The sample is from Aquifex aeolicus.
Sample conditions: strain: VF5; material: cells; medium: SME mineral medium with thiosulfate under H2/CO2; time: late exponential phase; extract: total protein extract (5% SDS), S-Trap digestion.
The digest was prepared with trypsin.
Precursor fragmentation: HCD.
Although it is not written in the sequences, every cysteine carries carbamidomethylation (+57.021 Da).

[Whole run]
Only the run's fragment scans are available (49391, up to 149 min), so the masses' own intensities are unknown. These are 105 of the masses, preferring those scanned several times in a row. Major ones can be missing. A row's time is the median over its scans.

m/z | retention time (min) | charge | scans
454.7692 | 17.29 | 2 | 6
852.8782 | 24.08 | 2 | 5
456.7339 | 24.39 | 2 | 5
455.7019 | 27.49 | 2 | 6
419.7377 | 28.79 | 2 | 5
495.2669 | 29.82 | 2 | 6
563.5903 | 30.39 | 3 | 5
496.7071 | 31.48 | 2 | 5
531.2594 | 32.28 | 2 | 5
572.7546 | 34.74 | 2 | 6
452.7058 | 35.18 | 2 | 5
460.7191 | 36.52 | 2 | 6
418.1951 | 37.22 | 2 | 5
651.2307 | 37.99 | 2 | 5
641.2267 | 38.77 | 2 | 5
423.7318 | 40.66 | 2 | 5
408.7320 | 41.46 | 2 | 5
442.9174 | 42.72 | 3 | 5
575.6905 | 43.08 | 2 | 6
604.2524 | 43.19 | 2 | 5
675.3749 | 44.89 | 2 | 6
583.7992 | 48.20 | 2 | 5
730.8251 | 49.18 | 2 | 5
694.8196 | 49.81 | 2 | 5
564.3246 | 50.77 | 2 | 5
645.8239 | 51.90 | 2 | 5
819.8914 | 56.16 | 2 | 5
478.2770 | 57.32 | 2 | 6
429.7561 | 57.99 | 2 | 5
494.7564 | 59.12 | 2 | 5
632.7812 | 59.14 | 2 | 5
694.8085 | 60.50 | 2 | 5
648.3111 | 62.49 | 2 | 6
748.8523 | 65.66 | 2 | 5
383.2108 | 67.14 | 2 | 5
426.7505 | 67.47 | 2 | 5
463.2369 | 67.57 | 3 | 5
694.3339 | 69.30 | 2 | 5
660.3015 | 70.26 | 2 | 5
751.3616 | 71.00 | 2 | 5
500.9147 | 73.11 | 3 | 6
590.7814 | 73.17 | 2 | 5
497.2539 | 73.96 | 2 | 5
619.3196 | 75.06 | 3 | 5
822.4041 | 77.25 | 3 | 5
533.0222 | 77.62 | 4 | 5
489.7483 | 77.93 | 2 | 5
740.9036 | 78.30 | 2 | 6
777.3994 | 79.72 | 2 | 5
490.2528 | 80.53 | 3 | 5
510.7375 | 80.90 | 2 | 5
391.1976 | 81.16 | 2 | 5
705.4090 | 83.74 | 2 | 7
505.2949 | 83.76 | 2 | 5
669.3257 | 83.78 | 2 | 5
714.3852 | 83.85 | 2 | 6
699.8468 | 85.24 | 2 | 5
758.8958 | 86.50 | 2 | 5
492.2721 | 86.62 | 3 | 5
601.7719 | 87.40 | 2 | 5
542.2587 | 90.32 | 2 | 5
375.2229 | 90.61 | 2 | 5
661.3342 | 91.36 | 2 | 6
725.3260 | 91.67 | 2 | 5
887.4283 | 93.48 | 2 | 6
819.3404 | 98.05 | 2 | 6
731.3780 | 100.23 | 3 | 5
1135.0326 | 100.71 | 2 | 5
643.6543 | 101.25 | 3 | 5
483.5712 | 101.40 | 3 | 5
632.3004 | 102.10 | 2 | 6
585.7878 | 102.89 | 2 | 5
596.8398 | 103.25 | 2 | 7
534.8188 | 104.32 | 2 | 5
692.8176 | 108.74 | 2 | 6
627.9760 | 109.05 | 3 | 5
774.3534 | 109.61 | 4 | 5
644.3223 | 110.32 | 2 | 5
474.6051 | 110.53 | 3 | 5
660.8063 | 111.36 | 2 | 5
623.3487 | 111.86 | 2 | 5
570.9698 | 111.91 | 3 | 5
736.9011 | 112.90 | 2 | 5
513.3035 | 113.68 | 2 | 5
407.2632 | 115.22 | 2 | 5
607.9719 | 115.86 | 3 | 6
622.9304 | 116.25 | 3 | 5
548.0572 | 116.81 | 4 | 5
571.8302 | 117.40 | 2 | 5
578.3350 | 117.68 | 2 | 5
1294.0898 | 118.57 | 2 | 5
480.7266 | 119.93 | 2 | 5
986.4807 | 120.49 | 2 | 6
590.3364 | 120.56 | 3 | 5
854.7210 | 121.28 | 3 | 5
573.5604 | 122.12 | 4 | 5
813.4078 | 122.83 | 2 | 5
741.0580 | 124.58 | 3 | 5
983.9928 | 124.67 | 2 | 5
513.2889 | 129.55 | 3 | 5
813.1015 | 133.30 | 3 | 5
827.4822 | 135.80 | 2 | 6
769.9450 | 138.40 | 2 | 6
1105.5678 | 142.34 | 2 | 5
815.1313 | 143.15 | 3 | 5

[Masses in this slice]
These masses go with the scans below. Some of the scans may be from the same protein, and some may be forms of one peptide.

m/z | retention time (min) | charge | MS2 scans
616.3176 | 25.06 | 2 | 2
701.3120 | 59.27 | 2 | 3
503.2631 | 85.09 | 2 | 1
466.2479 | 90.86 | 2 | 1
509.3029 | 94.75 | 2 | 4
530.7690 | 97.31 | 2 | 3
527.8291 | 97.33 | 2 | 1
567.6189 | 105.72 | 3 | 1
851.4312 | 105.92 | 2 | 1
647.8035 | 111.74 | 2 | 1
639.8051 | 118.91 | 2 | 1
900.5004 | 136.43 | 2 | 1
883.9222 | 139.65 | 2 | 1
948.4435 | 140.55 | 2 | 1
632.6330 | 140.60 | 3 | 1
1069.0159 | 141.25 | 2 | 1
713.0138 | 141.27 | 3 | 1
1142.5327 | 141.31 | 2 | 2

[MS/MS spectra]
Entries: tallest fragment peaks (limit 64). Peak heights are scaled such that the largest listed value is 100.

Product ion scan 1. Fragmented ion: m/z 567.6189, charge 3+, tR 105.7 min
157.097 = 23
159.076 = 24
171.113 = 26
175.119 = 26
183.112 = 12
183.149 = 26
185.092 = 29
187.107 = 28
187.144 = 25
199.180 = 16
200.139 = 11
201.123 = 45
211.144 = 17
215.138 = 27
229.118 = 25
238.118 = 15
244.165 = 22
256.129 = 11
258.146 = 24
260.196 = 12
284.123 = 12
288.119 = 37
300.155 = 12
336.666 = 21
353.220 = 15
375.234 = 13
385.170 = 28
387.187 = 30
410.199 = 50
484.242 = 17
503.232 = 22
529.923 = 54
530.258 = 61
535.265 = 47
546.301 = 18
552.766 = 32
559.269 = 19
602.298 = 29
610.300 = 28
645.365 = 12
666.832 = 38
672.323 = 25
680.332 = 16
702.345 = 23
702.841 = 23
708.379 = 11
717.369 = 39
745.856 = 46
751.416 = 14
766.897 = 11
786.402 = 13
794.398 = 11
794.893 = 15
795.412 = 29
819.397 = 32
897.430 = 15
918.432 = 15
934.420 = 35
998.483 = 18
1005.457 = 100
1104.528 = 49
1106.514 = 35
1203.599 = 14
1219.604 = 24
Peak labels:
m/z 175.119: y1
m/z 183.149: a2
m/z 211.144: b2
m/z 238.118: internal PSA-18
m/z 256.129: internal PSA
m/z 288.119: internal SAE
m/z 300.155: internal AEV
m/z 336.666: y5^2
m/z 375.234: y3
m/z 385.170: internal PSAE
m/z 387.187: internal SAEV
m/z 410.199: y6^2
m/z 484.242: internal PSAEV
m/z 503.232: y8^2
m/z 529.923: y14^3
m/z 530.258: y14^3 iso1
m/z 535.265: y4
m/z 552.766: y9^2
m/z 602.298: y10^2
m/z 672.323: y5
m/z 702.345: y12^2
m/z 702.841: y12^2 iso1
m/z 745.856: y13^2
m/z 819.397: y6
m/z 934.420: y7
m/z 1005.457: y8
m/z 1104.528: y9
m/z 1203.599: y10
Possible identities:
1. LPSAEVVADFHCVTR	0.99

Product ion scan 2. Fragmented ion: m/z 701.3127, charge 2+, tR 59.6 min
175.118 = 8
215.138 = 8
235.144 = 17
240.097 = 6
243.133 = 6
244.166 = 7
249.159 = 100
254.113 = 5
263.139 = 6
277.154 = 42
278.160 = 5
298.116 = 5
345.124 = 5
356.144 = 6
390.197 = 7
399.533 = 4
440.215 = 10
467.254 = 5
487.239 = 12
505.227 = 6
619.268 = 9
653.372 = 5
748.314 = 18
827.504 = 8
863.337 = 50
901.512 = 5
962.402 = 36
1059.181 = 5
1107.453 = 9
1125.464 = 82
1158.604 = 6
Peak labels: none made
Possible identities: no reliable match

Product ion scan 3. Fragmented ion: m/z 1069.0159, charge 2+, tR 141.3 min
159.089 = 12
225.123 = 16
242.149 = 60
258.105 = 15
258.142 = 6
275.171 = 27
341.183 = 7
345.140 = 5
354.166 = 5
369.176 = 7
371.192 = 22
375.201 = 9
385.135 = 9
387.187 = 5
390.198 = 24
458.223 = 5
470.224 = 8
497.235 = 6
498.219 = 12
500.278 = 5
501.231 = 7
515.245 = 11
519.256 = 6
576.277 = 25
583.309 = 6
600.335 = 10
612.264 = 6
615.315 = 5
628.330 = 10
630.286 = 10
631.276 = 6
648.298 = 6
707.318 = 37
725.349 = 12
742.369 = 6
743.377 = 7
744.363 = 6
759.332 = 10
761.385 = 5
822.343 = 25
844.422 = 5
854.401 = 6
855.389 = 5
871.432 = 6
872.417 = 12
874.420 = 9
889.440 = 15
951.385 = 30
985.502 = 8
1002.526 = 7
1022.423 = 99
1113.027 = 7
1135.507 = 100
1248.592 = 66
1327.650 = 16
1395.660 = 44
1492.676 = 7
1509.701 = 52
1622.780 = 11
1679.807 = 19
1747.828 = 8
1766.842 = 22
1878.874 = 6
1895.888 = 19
Peak labels:
m/z 159.089: imm(W)
m/z 225.123: b2-17
m/z 242.149: b2
m/z 258.142: y3-17
m/z 275.171: y3
m/z 345.140: internal QES
m/z 354.166: b3-17
m/z 371.192: b3
m/z 375.201: internal LNF
m/z 387.187: internal ESGL
m/z 390.198: y4
m/z 458.223: b4
m/z 497.235: b5-18
m/z 498.219: b5-17
m/z 515.245: b5
m/z 576.277: y5
m/z 600.335: a6
m/z 628.330: b6
m/z 707.318: y6
m/z 725.349: b7-17
m/z 742.369: b7
m/z 822.343: y7
m/z 871.432: b8-18
m/z 872.417: b8-17
m/z 889.440: b8
m/z 951.385: y8
m/z 985.502: b9-17
m/z 1002.526: b9
m/z 1022.423: y9
m/z 1135.507: y10
m/z 1248.592: y11
m/z 1395.660: y12
m/z 1492.676: y13-17
m/z 1509.701: y13
m/z 1622.780: y14
m/z 1679.807: y15
m/z 1747.828: b15
m/z 1766.842: y16
m/z 1895.888: y17
Possible identities:
1. LQESGLNFIIAEDMWDGAK	0.99

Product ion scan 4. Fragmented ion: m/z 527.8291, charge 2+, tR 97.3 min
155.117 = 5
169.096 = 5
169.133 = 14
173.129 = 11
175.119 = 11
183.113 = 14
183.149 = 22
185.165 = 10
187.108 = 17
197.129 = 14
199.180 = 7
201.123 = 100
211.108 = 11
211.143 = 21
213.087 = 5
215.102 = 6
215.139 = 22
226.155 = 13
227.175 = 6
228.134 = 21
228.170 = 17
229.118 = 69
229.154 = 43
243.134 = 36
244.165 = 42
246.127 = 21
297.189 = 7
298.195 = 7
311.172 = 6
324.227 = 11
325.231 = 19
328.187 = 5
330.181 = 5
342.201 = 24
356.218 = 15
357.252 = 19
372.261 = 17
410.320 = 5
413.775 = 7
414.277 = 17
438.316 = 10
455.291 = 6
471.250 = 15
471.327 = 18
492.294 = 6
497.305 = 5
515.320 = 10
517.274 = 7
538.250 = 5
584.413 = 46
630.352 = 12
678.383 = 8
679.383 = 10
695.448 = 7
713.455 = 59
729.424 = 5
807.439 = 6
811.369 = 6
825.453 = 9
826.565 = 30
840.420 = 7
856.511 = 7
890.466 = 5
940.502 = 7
Peak labels:
m/z 199.180: internal LL-28
m/z 201.123: a2
m/z 211.108: b2-18
m/z 215.139: internal LE-28
m/z 226.155: y2-18
m/z 227.175: internal LL
m/z 228.170: internal VK
m/z 229.118: b2
m/z 243.134: internal LE
m/z 244.165: y2
m/z 342.201: b3
m/z 356.218: internal LLE
m/z 372.261: y3
m/z 413.775: y7^2
m/z 471.327: y4
m/z 584.413: y5
m/z 695.448: y6-18
m/z 713.455: y6
Possible identities:
1. DLLEIVKPK	0.99

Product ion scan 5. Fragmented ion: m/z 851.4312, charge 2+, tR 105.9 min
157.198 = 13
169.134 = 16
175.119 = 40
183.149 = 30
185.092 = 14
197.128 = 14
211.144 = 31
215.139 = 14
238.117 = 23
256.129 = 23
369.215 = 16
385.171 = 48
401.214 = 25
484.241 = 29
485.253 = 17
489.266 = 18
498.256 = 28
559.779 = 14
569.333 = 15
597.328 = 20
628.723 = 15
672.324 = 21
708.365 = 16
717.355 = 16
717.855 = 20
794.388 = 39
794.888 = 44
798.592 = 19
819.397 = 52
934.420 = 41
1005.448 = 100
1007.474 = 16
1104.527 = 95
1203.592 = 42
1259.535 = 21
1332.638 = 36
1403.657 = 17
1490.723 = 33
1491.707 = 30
Peak labels:
m/z 175.119: y1
m/z 183.149: a2
m/z 185.092: internal PS
m/z 211.144: b2
m/z 238.117: internal PSA-18
m/z 256.129: internal PSA
m/z 369.215: b4
m/z 385.171: internal PSAE
m/z 484.241: internal PSAEV
m/z 498.256: b5
m/z 569.333: a6
m/z 597.328: b6
m/z 672.324: y5
m/z 794.388: y14^2
m/z 794.888: y14^2 iso1
m/z 819.397: y6
m/z 934.420: y7
m/z 1005.448: y8
m/z 1104.527: y9
m/z 1203.592: y10
m/z 1332.638: y11
m/z 1403.657: y12
m/z 1490.723: y13
Possible identities:
1. LPSAEVVADFHCVTR selected as M+1	0.90

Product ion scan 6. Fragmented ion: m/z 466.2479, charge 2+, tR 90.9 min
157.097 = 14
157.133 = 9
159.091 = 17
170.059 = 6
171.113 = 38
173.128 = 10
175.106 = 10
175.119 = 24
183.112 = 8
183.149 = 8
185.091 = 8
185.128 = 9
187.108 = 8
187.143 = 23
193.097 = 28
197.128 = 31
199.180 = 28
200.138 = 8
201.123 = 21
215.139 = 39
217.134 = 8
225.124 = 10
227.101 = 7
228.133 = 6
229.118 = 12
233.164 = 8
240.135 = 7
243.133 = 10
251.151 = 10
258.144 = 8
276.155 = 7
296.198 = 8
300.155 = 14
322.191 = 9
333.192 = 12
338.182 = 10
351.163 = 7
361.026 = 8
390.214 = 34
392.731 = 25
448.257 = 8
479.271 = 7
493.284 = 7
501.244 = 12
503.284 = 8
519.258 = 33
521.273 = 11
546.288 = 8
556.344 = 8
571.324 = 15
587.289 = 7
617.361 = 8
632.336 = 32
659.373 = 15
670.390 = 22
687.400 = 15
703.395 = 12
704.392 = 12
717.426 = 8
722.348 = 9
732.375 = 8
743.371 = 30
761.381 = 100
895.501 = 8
Peak labels:
m/z 159.091: imm(W)
m/z 171.113: b2
m/z 300.155: b3
m/z 333.192: y2
m/z 390.214: y3
m/z 501.244: y4-18
m/z 519.258: y4
m/z 632.336: y5
m/z 743.371: y6-18
m/z 761.381: y6
Possible identities:
1. GIEIEGWK	0.99

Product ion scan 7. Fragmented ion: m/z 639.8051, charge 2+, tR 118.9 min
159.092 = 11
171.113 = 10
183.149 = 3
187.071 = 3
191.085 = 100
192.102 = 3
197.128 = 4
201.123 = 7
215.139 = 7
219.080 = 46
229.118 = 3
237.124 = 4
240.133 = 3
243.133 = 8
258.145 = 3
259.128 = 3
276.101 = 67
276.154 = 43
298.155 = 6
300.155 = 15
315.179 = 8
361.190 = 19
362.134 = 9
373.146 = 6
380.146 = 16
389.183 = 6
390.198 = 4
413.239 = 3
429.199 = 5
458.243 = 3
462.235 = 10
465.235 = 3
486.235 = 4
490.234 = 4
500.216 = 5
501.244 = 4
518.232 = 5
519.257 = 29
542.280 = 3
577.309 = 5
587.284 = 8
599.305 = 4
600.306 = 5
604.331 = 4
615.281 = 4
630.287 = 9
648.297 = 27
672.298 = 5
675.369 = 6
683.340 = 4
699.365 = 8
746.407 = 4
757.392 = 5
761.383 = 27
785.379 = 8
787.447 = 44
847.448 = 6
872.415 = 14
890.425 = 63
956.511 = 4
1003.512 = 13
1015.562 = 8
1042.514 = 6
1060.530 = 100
Peak labels:
m/z 159.092: imm(W)
m/z 171.113: internal GI
m/z 187.071: internal EG
m/z 191.085: a2
m/z 215.139: internal IE-28
m/z 219.080: b2
m/z 243.133: internal IE
m/z 258.145: y2-18
m/z 259.128: y2-17
m/z 276.101: b3
m/z 276.154: y2
m/z 300.155: internal GIE
m/z 315.179: internal WK
m/z 361.190: a4
m/z 389.183: b4
m/z 413.239: internal GIEI
m/z 429.199: internal EIEG
m/z 462.235: y3
m/z 486.235: internal IEGW
m/z 490.234: a5
m/z 500.216: b5-18
m/z 501.244: y4-18
m/z 518.232: b5
m/z 519.257: y4
m/z 587.284: y10-18^2
m/z 630.287: y5-18
m/z 648.297: y5
m/z 761.383: y6
m/z 872.415: y7-18
m/z 890.425: y7
m/z 1003.512: y8
m/z 1042.514: y9-18
m/z 1060.530: y9
Possible identities:
1. SMGIEIEGWKE	0.99

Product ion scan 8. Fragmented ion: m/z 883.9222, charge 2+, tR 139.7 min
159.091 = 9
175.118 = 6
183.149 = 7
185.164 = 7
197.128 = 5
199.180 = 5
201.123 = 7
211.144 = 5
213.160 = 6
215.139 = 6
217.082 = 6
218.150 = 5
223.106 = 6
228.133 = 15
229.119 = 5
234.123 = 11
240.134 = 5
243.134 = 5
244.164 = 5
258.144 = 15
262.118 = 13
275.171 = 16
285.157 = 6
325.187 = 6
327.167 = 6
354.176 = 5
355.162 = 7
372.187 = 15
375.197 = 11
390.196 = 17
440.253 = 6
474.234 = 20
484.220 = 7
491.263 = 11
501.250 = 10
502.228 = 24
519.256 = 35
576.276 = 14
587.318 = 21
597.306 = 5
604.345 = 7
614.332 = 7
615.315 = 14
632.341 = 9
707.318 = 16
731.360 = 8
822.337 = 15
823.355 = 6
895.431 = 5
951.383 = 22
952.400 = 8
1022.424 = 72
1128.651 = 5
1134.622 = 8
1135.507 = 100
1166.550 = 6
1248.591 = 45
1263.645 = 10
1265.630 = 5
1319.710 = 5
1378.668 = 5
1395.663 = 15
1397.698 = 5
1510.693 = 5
Relative to scan 3, the neutral mass is about 370.19 Da lighter. Shared peaks include scan 3's y5, y6, y7, y8, y9, y10, y11 and y12. Shifted by that mass: that scan's b6 to 258.144 (b3 here), b7 to 372.187 (b4 here), b8 to 519.256 (b5 here), b9 to 632.341 (b6 here).
Peak labels:
m/z 159.091: imm(W)
m/z 201.123: y2-17
m/z 218.150: y2
m/z 228.133: internal LN
m/z 234.123: internal NF-28
m/z 240.134: b3-18
m/z 258.144: b3
m/z 262.118: internal NF
m/z 275.171: y3
m/z 285.157: internal GLN
m/z 354.176: b4-18
m/z 355.162: b4-17
m/z 372.187: b4
m/z 390.196: y4
m/z 491.263: a5
m/z 501.250: b5-18
m/z 502.228: b5-17
m/z 519.256: b5
m/z 576.276: y5
m/z 604.345: a6
m/z 614.332: b6-18
m/z 615.315: b6-17
m/z 632.341: b6
m/z 707.318: y6
m/z 822.337: y7
m/z 951.383: y8
m/z 1022.424: y9
m/z 1135.507: y10
m/z 1248.591: y11
m/z 1395.663: y12
Possible identities:
1. SGLNFIIAEDMWDGAK	0.99

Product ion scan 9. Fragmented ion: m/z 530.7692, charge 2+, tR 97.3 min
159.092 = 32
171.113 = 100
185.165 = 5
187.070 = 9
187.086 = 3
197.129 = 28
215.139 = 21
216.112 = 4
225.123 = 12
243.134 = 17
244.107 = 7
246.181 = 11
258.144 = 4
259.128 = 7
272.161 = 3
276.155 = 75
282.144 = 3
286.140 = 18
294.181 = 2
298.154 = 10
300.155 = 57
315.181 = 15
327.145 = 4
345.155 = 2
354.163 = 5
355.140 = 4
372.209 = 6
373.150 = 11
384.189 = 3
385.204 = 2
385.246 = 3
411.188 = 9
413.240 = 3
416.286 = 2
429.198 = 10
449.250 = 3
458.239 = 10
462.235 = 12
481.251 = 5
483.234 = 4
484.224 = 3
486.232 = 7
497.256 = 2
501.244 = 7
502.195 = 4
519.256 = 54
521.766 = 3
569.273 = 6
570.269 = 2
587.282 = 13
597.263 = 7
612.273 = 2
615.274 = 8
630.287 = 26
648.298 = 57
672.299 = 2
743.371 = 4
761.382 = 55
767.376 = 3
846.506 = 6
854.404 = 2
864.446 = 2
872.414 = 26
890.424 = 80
Relative to scan 6, this peptide measures about 129.04 Da heavier. The peaks in common include scan 6's b2 and b3. Moved by the same mass: that scan's y2 to 462.235 (y3 here), y3 to 519.256 (y4 here), y4 to 648.298 (y5 here), y5 to 761.382 (y6 here), y6 to 890.424 (y7 here).
Peak labels:
m/z 159.092: imm(W)
m/z 171.113: b2
m/z 187.070: internal EG
m/z 215.139: internal IE-28
m/z 216.112: internal GW-28
m/z 225.123: internal IE-18
m/z 243.134: internal IE
m/z 244.107: internal GW
m/z 258.144: y2-18
m/z 259.128: y2-17
m/z 272.161: a3
m/z 276.155: y2
m/z 282.144: b3-18
m/z 300.155: b3
m/z 315.181: internal WK
m/z 355.140: internal EGW-18
m/z 373.150: internal EGW
m/z 385.246: a4
m/z 413.240: b4
m/z 429.198: internal EIEG
m/z 462.235: y3
m/z 486.232: internal IEGW
m/z 501.244: y4-18
m/z 519.256: y4
m/z 521.766: parent-18^2
m/z 630.287: y5-18
m/z 648.298: y5
m/z 743.371: y6-18
m/z 761.382: y6
m/z 767.376: b7-18
m/z 872.414: y7-18
m/z 890.424: y7
Possible identities:
1. GIEIEGWKE	0.99

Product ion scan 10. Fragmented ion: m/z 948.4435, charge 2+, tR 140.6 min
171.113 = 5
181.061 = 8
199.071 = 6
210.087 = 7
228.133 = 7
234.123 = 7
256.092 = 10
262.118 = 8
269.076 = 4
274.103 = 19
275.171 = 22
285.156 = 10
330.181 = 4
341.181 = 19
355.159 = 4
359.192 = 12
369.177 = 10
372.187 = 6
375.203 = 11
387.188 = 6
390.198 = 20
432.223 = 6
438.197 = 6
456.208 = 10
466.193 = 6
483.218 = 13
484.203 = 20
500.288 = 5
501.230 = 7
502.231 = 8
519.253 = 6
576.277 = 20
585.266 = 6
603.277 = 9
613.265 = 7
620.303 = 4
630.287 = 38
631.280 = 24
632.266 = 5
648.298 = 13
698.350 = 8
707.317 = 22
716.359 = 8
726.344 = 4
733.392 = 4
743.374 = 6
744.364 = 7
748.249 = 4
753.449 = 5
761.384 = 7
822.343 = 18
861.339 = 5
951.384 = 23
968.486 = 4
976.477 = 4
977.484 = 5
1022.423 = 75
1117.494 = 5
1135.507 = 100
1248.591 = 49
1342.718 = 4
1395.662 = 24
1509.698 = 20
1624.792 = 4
Against scan 8, the neutral mass is about 129.04 Da heavier. Recurring here: scan 8's y5, y6, y7, y8, y9, y10, y11 and y12. Moved by the same mass: scan 8's b3 to 387.188 (b4 here), b4 to 501.230 (b5 here), b5 to 648.298 (b6 here), b6 to 761.384 (b7 here).
Peak labels:
m/z 171.113: internal GL
m/z 199.071: b2-18
m/z 228.133: internal LN
m/z 234.123: internal NF-28
m/z 256.092: b3-18
m/z 262.118: internal NF
m/z 274.103: b3
m/z 275.171: y3
m/z 285.156: internal GLN
m/z 359.192: a4
m/z 369.177: b4-18
m/z 372.187: y4-18
m/z 375.203: internal LNF
m/z 387.188: b4
m/z 390.198: y4
m/z 432.223: internal GLNF
m/z 483.218: b5-18
m/z 484.203: b5-17
m/z 501.230: b5
m/z 576.277: y5
m/z 620.303: a6
m/z 630.287: b6-18
m/z 648.298: b6
m/z 707.317: y6
m/z 733.392: a7
m/z 743.374: b7-18
m/z 761.384: b7
m/z 822.343: y7
m/z 951.384: y8
m/z 1022.423: y9
m/z 1117.494: y10-18
m/z 1135.507: y10
m/z 1248.591: y11
m/z 1395.662: y12
m/z 1509.698: y13
Possible identities:
1. ESGLNFIIAEDMWDGAK	0.99

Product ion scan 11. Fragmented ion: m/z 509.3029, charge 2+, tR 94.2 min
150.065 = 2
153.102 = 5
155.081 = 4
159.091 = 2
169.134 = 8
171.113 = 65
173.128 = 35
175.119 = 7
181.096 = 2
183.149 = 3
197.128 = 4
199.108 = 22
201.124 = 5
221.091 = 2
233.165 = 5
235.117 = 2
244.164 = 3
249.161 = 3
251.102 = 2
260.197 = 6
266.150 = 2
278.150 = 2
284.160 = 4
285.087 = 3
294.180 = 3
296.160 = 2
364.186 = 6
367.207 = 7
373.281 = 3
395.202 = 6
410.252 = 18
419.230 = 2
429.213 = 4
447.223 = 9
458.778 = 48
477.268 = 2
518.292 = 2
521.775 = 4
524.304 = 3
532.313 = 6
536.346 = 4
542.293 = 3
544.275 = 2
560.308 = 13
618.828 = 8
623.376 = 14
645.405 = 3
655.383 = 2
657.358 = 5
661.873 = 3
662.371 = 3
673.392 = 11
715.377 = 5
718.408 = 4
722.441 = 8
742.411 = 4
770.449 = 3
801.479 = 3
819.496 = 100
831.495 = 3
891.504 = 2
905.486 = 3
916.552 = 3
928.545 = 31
Peak labels:
m/z 169.134: internal PV-28
m/z 171.113: a2
m/z 181.096: b2-18
m/z 197.128: internal PV
m/z 199.108: b2
m/z 251.102: internal SY
m/z 260.197: y2
m/z 266.150: internal PVS-18
m/z 278.150: b3-18
m/z 284.160: internal PVS
m/z 294.180: internal PPV
m/z 296.160: b3
m/z 364.186: internal SYL
m/z 373.281: y3
m/z 410.252: y7^2
m/z 447.223: internal PVSY
m/z 458.778: y8^2
m/z 477.268: internal SYLL
m/z 536.346: y4
m/z 544.275: internal PPVSY
m/z 560.308: internal PVSYL
m/z 623.376: y5
m/z 657.358: internal PPVSYL
m/z 673.392: internal PVSYLL
m/z 722.441: y6
m/z 801.479: y7-18
m/z 819.496: y7
m/z 916.552: y8
Possible identities:
1. TPPVSYLLK	0.99

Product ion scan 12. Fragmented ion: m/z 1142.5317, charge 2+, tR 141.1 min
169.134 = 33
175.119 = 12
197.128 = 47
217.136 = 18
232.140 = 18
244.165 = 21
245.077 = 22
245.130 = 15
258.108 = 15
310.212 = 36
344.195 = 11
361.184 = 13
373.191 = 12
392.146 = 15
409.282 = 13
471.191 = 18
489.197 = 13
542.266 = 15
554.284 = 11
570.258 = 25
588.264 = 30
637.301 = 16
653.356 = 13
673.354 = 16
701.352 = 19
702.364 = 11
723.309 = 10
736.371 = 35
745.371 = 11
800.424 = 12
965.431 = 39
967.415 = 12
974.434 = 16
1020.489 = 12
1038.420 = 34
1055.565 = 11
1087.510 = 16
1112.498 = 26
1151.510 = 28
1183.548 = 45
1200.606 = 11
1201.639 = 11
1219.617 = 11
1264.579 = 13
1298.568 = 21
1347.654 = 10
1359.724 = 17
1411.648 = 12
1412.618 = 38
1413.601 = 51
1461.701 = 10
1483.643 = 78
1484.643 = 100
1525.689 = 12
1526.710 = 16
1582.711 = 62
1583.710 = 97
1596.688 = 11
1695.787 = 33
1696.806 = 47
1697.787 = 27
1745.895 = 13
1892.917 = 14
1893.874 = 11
Peak labels:
m/z 217.136: a2
m/z 245.130: b2
m/z 373.191: b3
m/z 723.309: y6
m/z 1020.489: b9
m/z 1038.420: y9
m/z 1151.510: y10
m/z 1264.579: y11
m/z 1347.654: y12-64
m/z 1411.648: y12
m/z 1461.701: y13-64
m/z 1525.689: y13
m/z 1695.787: y15
m/z 1893.874: y17-18
Possible identities:
1. MLQESGLNFIIAEDM(+15.99)WDGAK	0.90

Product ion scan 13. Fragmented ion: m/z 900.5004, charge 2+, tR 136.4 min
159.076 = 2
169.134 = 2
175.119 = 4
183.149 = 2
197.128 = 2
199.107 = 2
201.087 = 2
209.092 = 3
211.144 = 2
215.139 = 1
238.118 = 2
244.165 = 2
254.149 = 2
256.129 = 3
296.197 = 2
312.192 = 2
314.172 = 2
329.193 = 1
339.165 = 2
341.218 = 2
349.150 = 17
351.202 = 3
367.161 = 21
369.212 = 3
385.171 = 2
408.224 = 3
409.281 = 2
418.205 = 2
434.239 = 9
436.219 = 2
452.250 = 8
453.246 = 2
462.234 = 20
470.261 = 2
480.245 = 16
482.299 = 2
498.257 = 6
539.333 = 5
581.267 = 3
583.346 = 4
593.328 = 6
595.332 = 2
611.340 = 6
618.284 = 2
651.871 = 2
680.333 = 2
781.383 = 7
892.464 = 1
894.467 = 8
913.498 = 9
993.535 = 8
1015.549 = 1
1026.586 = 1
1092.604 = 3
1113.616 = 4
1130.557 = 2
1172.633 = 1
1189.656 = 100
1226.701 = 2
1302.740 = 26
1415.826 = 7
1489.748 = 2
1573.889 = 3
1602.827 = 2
Peak labels:
m/z 159.076: internal GT
m/z 169.134: internal PV-28
m/z 175.119: y1
m/z 183.149: internal LP-28
m/z 197.128: internal PV
m/z 199.107: a2
m/z 209.092: b2-18
m/z 211.144: internal LP
m/z 215.139: internal TI
m/z 256.129: a3
m/z 296.197: internal PVV
m/z 367.161: b4-18
m/z 369.212: internal PGTI
m/z 385.171: b4
m/z 409.281: internal LPVV
m/z 418.205: y3
m/z 470.261: a5
m/z 480.245: b5-18
m/z 482.299: internal PGTIL
m/z 498.257: b5
m/z 581.267: y4
m/z 583.346: a6
m/z 593.328: b6-18
m/z 595.332: y10^2
m/z 611.340: b6
m/z 651.871: y11^2
m/z 680.333: y5
m/z 781.383: y6
m/z 894.467: y7
m/z 993.535: y8
m/z 1092.604: y9
m/z 1172.633: y10-17
m/z 1189.656: y10
m/z 1302.740: y11
m/z 1415.826: y12
m/z 1573.889: y14
Possible identities:
1. EPGTILPVVITVYQDR	0.99

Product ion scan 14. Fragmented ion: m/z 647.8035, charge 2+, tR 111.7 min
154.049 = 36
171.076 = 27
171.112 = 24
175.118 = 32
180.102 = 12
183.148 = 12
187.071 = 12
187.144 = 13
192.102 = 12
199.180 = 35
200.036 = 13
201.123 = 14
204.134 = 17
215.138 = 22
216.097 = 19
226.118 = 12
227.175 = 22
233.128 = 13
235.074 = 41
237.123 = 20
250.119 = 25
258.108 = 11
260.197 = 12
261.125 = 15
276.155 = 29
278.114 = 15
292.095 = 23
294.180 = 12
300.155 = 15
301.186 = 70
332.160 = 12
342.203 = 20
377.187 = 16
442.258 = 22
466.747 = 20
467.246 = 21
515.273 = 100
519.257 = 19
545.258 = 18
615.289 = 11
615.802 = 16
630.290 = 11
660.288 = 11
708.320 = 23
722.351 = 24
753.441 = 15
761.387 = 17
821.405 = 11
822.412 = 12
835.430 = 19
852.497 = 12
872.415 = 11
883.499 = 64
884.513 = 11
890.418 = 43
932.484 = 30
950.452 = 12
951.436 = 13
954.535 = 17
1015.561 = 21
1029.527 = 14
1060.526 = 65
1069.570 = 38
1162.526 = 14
Relative to scan 7, this peptide measures about 16.00 Da heavier. The peaks in common include that scan's y2, y4, y6, y7 and y9. Shifted by that mass: that scan's b2 to 235.074, b3 to 292.095.
Peak labels:
m/z 171.076: b2-64
m/z 235.074: b2
m/z 276.155: y2
m/z 292.095: b3
m/z 519.257: y4
m/z 615.802: parent-64^2
m/z 630.290: y5-18
m/z 761.387: y6
m/z 872.415: y7-18
m/z 890.418: y7
m/z 1060.526: y9
Possible identities:
1. SM(+15.99)GIEIEGWKE	0.99
Another precursor seems to contribute: SGEGSEILSQELYDEPGK, charge 3, m/z 646.64; its peaks: y2 204.134, y3 301.186, y5 545.258, y6 708.320, y7 821.405

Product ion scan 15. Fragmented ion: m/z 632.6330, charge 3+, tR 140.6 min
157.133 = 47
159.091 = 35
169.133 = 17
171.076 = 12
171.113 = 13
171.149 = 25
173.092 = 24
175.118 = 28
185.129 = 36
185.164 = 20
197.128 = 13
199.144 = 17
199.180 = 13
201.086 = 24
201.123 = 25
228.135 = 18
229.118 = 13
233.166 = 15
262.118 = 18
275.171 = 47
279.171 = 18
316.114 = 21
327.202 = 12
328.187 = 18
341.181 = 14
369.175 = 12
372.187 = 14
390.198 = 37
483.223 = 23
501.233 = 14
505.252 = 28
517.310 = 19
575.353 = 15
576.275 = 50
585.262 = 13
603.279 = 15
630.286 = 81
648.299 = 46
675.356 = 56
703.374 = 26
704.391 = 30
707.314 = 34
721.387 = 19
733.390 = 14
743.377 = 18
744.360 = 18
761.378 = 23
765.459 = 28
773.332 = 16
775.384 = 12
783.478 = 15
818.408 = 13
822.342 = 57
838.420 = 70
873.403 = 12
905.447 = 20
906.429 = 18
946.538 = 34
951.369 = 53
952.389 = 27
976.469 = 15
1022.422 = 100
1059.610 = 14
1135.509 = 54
Same neutral mass as scan 10, in a different charge state and at about the same time. Shared peaks include scan 10's y3, y4, y5, y6, y7, y8, y9 and y10.
Peak labels:
m/z 157.133: internal IA-28
m/z 159.091: imm(W)
m/z 171.113: internal GL
m/z 173.092: internal AE-28
m/z 185.129: internal IA
m/z 201.086: internal AE
m/z 201.123: y2-17
m/z 228.135: internal LN
m/z 262.118: internal NF
m/z 275.171: y3
m/z 316.114: internal AED
m/z 369.175: b4-18
m/z 372.187: y4-18
m/z 390.198: y4
m/z 483.223: b5-18
m/z 501.233: b5
m/z 576.275: y5
m/z 630.286: b6-18
m/z 648.299: b6
m/z 707.314: y6
m/z 733.390: a7
m/z 743.377: b7-18
m/z 744.360: b7-17
m/z 761.378: b7
m/z 822.342: y7
m/z 951.369: y8
m/z 1022.422: y9
m/z 1135.509: y10
Possible identities:
1. ESGLNFIIAEDMWDGAK	0.99

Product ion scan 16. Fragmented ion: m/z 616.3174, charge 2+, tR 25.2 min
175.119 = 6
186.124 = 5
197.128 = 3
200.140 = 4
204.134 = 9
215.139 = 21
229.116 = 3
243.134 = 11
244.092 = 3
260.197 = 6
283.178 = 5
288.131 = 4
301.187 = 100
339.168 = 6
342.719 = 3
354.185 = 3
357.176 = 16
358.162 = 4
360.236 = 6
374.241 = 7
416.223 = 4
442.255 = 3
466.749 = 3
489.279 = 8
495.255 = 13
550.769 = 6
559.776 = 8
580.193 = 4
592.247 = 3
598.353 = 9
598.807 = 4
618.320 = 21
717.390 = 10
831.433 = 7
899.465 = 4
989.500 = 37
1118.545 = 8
Peak labels:
m/z 175.119: y1
m/z 186.124: internal GK
m/z 215.139: a2
m/z 229.116: internal VE
m/z 243.134: b2
m/z 358.162: internal VEE
m/z 360.236: y3
m/z 416.223: y7^2
m/z 466.749: y8^2
m/z 489.279: y4
m/z 495.255: y9^2
m/z 550.769: y10-18^2
m/z 559.776: y10^2
m/z 618.320: y5
m/z 717.390: y6
m/z 831.433: y7
m/z 989.500: y9
m/z 1118.545: y10
Possible identities:
1. LEGTNVEEGKR	0.99

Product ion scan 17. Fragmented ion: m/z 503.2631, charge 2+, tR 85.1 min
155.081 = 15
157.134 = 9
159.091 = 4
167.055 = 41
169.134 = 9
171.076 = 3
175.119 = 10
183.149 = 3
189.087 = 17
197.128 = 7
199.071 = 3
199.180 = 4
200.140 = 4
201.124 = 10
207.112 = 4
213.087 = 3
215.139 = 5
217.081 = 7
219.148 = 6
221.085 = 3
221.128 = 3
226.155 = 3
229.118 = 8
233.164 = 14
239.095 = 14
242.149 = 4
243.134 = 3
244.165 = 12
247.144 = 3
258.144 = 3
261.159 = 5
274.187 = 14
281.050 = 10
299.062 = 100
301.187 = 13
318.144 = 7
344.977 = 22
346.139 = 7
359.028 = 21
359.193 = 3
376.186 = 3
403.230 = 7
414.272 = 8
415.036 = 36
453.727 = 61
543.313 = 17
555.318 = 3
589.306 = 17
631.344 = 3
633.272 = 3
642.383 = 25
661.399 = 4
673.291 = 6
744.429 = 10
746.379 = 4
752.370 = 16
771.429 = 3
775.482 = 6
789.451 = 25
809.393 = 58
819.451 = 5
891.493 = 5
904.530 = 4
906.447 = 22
Peak labels:
m/z 159.091: imm(W)
m/z 169.134: a2
m/z 175.119: y1
m/z 197.128: b2
m/z 226.155: a3
m/z 274.187: y2
m/z 318.144: internal PGY
m/z 403.230: y3
m/z 453.727: y7^2
m/z 589.306: y4
m/z 752.370: y5
m/z 809.393: y6
m/z 906.447: y7
Possible identities:
1. VPGYWEVR	0.99

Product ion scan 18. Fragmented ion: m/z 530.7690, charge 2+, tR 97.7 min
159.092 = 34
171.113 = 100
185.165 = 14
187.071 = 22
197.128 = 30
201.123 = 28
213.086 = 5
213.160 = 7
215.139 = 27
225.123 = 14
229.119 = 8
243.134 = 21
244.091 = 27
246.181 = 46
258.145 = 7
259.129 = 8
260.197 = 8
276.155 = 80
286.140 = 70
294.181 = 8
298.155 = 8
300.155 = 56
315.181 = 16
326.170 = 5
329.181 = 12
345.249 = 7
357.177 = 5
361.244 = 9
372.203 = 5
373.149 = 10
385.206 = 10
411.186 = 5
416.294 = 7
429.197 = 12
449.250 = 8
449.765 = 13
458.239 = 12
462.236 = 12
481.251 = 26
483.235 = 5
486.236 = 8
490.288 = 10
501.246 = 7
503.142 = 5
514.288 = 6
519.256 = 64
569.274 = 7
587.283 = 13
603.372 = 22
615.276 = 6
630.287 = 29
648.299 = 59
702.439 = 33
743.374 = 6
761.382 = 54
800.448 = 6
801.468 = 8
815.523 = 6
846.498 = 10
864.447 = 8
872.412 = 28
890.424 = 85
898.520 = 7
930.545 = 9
Same precursor as scan 9 and at about the same time. Recurring here: that scan's b2, b3, y2, y3, y4, y5, y6 and y7.
Peak labels:
m/z 159.092: imm(W)
m/z 171.113: b2
m/z 187.071: internal EG
m/z 215.139: internal IE-28
m/z 225.123: internal IE-18
m/z 243.134: internal IE
m/z 258.145: y2-18
m/z 259.129: y2-17
m/z 276.155: y2
m/z 300.155: b3
m/z 315.181: internal WK
m/z 372.203: internal GWK
m/z 373.149: internal EGW
m/z 429.197: internal EIEG
m/z 462.236: y3
m/z 486.236: internal IEGW
m/z 501.246: y4-18
m/z 519.256: y4
m/z 630.287: y5-18
m/z 648.299: y5
m/z 743.374: y6-18
m/z 761.382: y6
m/z 872.412: y7-18
m/z 890.424: y7
Possible identities:
1. GIEIEGWKE	0.99

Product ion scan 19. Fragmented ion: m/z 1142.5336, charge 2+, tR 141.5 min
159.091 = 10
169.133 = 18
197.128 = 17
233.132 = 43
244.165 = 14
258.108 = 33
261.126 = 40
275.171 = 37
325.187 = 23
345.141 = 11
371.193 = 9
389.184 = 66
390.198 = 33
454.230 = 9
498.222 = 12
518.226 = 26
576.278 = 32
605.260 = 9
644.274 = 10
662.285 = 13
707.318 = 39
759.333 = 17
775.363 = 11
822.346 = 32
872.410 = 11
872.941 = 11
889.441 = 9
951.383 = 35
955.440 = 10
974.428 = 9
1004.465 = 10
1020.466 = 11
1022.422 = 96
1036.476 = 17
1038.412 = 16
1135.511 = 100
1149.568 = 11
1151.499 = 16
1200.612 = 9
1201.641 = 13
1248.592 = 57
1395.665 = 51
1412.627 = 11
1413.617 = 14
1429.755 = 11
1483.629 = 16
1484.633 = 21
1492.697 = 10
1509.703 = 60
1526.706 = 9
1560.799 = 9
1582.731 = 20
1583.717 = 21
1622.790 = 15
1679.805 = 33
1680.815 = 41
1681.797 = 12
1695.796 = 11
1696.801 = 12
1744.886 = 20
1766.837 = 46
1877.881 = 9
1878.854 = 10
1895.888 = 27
Compared with scan 3, this peptide measures about 147.04 Da heavier. Shared peaks include that scan's y10, y11, y12, y13, y14, y15, y16 and y17. Shifted by that mass: scan 3's b2 to 389.184 (b3 here), b3 to 518.226 (b4 here), b4 to 605.260 (b5 here), b5 to 662.285 (b6 here), b6 to 775.363 (b7 here).
Peak labels:
m/z 159.091: imm(W)
m/z 197.128: b2-64
m/z 233.132: a2
m/z 258.108: internal QE
m/z 261.126: b2
m/z 275.171: y3
m/z 325.187: b3-64
m/z 345.141: internal QES
m/z 371.193: internal LQE
m/z 389.184: b3
m/z 390.198: y4
m/z 454.230: b4-64
m/z 518.226: b4
m/z 576.278: y5
m/z 605.260: b5
m/z 644.274: b6-18
m/z 662.285: b6
m/z 707.318: y6
m/z 775.363: b7
m/z 822.346: y7
m/z 951.383: y8
m/z 1022.422: y9
m/z 1036.476: b9
m/z 1135.511: y10
m/z 1149.568: b10
m/z 1248.592: y11
m/z 1395.665: y12
m/z 1509.703: y13
m/z 1622.790: y14
m/z 1679.805: y15
m/z 1680.815: y15 iso1
m/z 1766.837: y16
m/z 1878.854: y17-17
m/z 1895.888: y17
Possible identities:
1. M(+15.99)LQESGLNFIIAEDMWDGAK	0.99

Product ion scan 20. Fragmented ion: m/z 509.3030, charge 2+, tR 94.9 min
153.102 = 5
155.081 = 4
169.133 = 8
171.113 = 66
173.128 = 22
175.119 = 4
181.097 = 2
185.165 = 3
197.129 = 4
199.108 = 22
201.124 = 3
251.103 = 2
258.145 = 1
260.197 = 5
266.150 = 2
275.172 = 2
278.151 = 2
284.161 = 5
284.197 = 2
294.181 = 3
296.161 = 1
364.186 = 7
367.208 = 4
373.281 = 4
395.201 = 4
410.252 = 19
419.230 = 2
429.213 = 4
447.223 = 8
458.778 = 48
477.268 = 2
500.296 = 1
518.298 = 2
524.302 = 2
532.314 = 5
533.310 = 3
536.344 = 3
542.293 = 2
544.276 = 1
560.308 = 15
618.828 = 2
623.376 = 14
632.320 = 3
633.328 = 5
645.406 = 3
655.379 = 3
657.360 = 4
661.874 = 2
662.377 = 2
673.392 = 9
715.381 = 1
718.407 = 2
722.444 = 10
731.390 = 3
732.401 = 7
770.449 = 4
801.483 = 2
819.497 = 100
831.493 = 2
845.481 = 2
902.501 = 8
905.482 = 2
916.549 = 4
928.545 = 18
Same precursor as scan 11. Recurring here: that scan's y3, y4, y5, y6, y7, y7^2, y8 and y8^2.
Peak labels:
m/z 169.133: internal PV-28
m/z 171.113: a2
m/z 181.097: b2-18
m/z 197.129: internal PV
m/z 199.108: b2
m/z 251.103: internal SY
m/z 260.197: y2
m/z 266.150: internal PVS-18
m/z 278.151: b3-18
m/z 284.161: internal PVS
m/z 294.181: internal PPV
m/z 296.161: b3
m/z 364.186: internal SYL
m/z 373.281: y3
m/z 410.252: y7^2
m/z 447.223: internal PVSY
m/z 458.778: y8^2
m/z 477.268: internal SYLL
m/z 500.296: parent-18^2
m/z 536.344: y4
m/z 544.276: internal PPVSY
m/z 560.308: internal PVSYL
m/z 623.376: y5
m/z 657.360: internal PPVSYL
m/z 673.392: internal PVSYLL
m/z 722.444: y6
m/z 801.483: y7-18
m/z 819.497: y7
m/z 916.549: y8
Possible identities:
1. TPPVSYLLK	0.99

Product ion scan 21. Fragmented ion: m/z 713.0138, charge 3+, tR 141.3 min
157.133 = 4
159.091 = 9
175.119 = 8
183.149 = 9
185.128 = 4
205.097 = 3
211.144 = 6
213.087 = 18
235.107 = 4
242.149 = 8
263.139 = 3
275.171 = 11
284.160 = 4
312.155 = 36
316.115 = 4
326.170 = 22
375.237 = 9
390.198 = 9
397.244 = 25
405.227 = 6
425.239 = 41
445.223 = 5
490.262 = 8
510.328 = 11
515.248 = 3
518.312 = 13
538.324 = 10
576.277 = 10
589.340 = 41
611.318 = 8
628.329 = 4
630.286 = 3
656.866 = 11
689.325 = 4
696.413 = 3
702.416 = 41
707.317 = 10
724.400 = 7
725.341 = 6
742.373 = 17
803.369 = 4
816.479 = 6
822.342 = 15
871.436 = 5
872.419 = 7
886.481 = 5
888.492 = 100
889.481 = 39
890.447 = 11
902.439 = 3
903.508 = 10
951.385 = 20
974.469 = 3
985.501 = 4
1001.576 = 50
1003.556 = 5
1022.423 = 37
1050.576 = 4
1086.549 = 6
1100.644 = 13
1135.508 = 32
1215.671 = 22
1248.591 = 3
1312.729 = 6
The same neutral mass as scan 3, in a different charge state and at about the same time. Recurring here: scan 3's y4, y5, y6, y7, y8, y9, y10 and y11.
Peak labels:
m/z 159.091: imm(W)
m/z 242.149: b2
m/z 275.171: y3
m/z 316.115: internal AED
m/z 390.198: y4
m/z 515.248: b5
m/z 576.277: y5
m/z 628.329: b6
m/z 689.325: y12-18^2
m/z 707.317: y6
m/z 725.341: b7-17
m/z 742.373: b7
m/z 822.342: y7
m/z 871.436: b8-18
m/z 872.419: b8-17
m/z 951.385: y8
m/z 985.501: b9-17
m/z 1022.423: y9
m/z 1135.508: y10
m/z 1248.591: y11
Possible identities:
1. LQESGLNFIIAEDMWDGAK	0.99

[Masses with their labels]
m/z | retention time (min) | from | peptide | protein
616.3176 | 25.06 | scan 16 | LEGTNVEEGKR | sucC
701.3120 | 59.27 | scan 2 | unlabelled | -
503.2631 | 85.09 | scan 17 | VPGYWEVR | Oxidoreductase molybdopterin-binding domain-containing protein (O67107)
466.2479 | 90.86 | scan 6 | GIEIEGWK | rplK
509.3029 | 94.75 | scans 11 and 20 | TPPVSYLLK | rplK
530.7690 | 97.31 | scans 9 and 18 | GIEIEGWKE | rplK
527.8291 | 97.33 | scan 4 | DLLEIVKPK | Oxidoreductase molybdopterin-binding domain-containing protein (O67107)
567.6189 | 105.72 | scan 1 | LPSAEVVADFHCVTR | Oxidoreductase molybdopterin-binding domain-containing protein (O67107)
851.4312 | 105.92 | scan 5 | LPSAEVVADFHCVTR selected as M+1 | Oxidoreductase molybdopterin-binding domain-containing protein (O67107)
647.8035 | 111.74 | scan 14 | SM(+15.99)GIEIEGWKE | rplK
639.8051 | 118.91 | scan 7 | SMGIEIEGWKE | rplK
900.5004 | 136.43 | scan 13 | EPGTILPVVITVYQDR | rplK
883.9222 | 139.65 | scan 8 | SGLNFIIAEDMWDGAK | sucC
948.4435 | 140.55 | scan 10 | ESGLNFIIAEDMWDGAK | sucC
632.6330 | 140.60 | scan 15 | ESGLNFIIAEDMWDGAK | sucC
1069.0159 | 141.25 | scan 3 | LQESGLNFIIAEDMWDGAK | sucC
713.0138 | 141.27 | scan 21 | LQESGLNFIIAEDMWDGAK | sucC
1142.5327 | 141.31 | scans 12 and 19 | M(+15.99)LQESGLNFIIAEDMWDGAK | sucC

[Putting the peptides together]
- Scans 1, 4, 5 and 17: 3 peptides of Oxidoreductase molybdopterin-binding domain-containing protein (aq_979, O67107). These scans cover residues 66-80, 95-103 and 176-183 of its 200 residues.
- Scans 3, 8, 10, 12, 15, 16, 19 and 21: 5 peptides of Succinate--CoA ligase [ADP-forming] subunit beta (sucC, O67546). These scans cover residues 345-375 of its 385 residues.
- Scans 6, 7, 9, 11, 13, 14, 18 and 20: 5 peptides of Large ribosomal subunit protein uL11 (rplK, O67758). These scans cover residues 50-65, 73-81 and 135-145 of its 145 residues.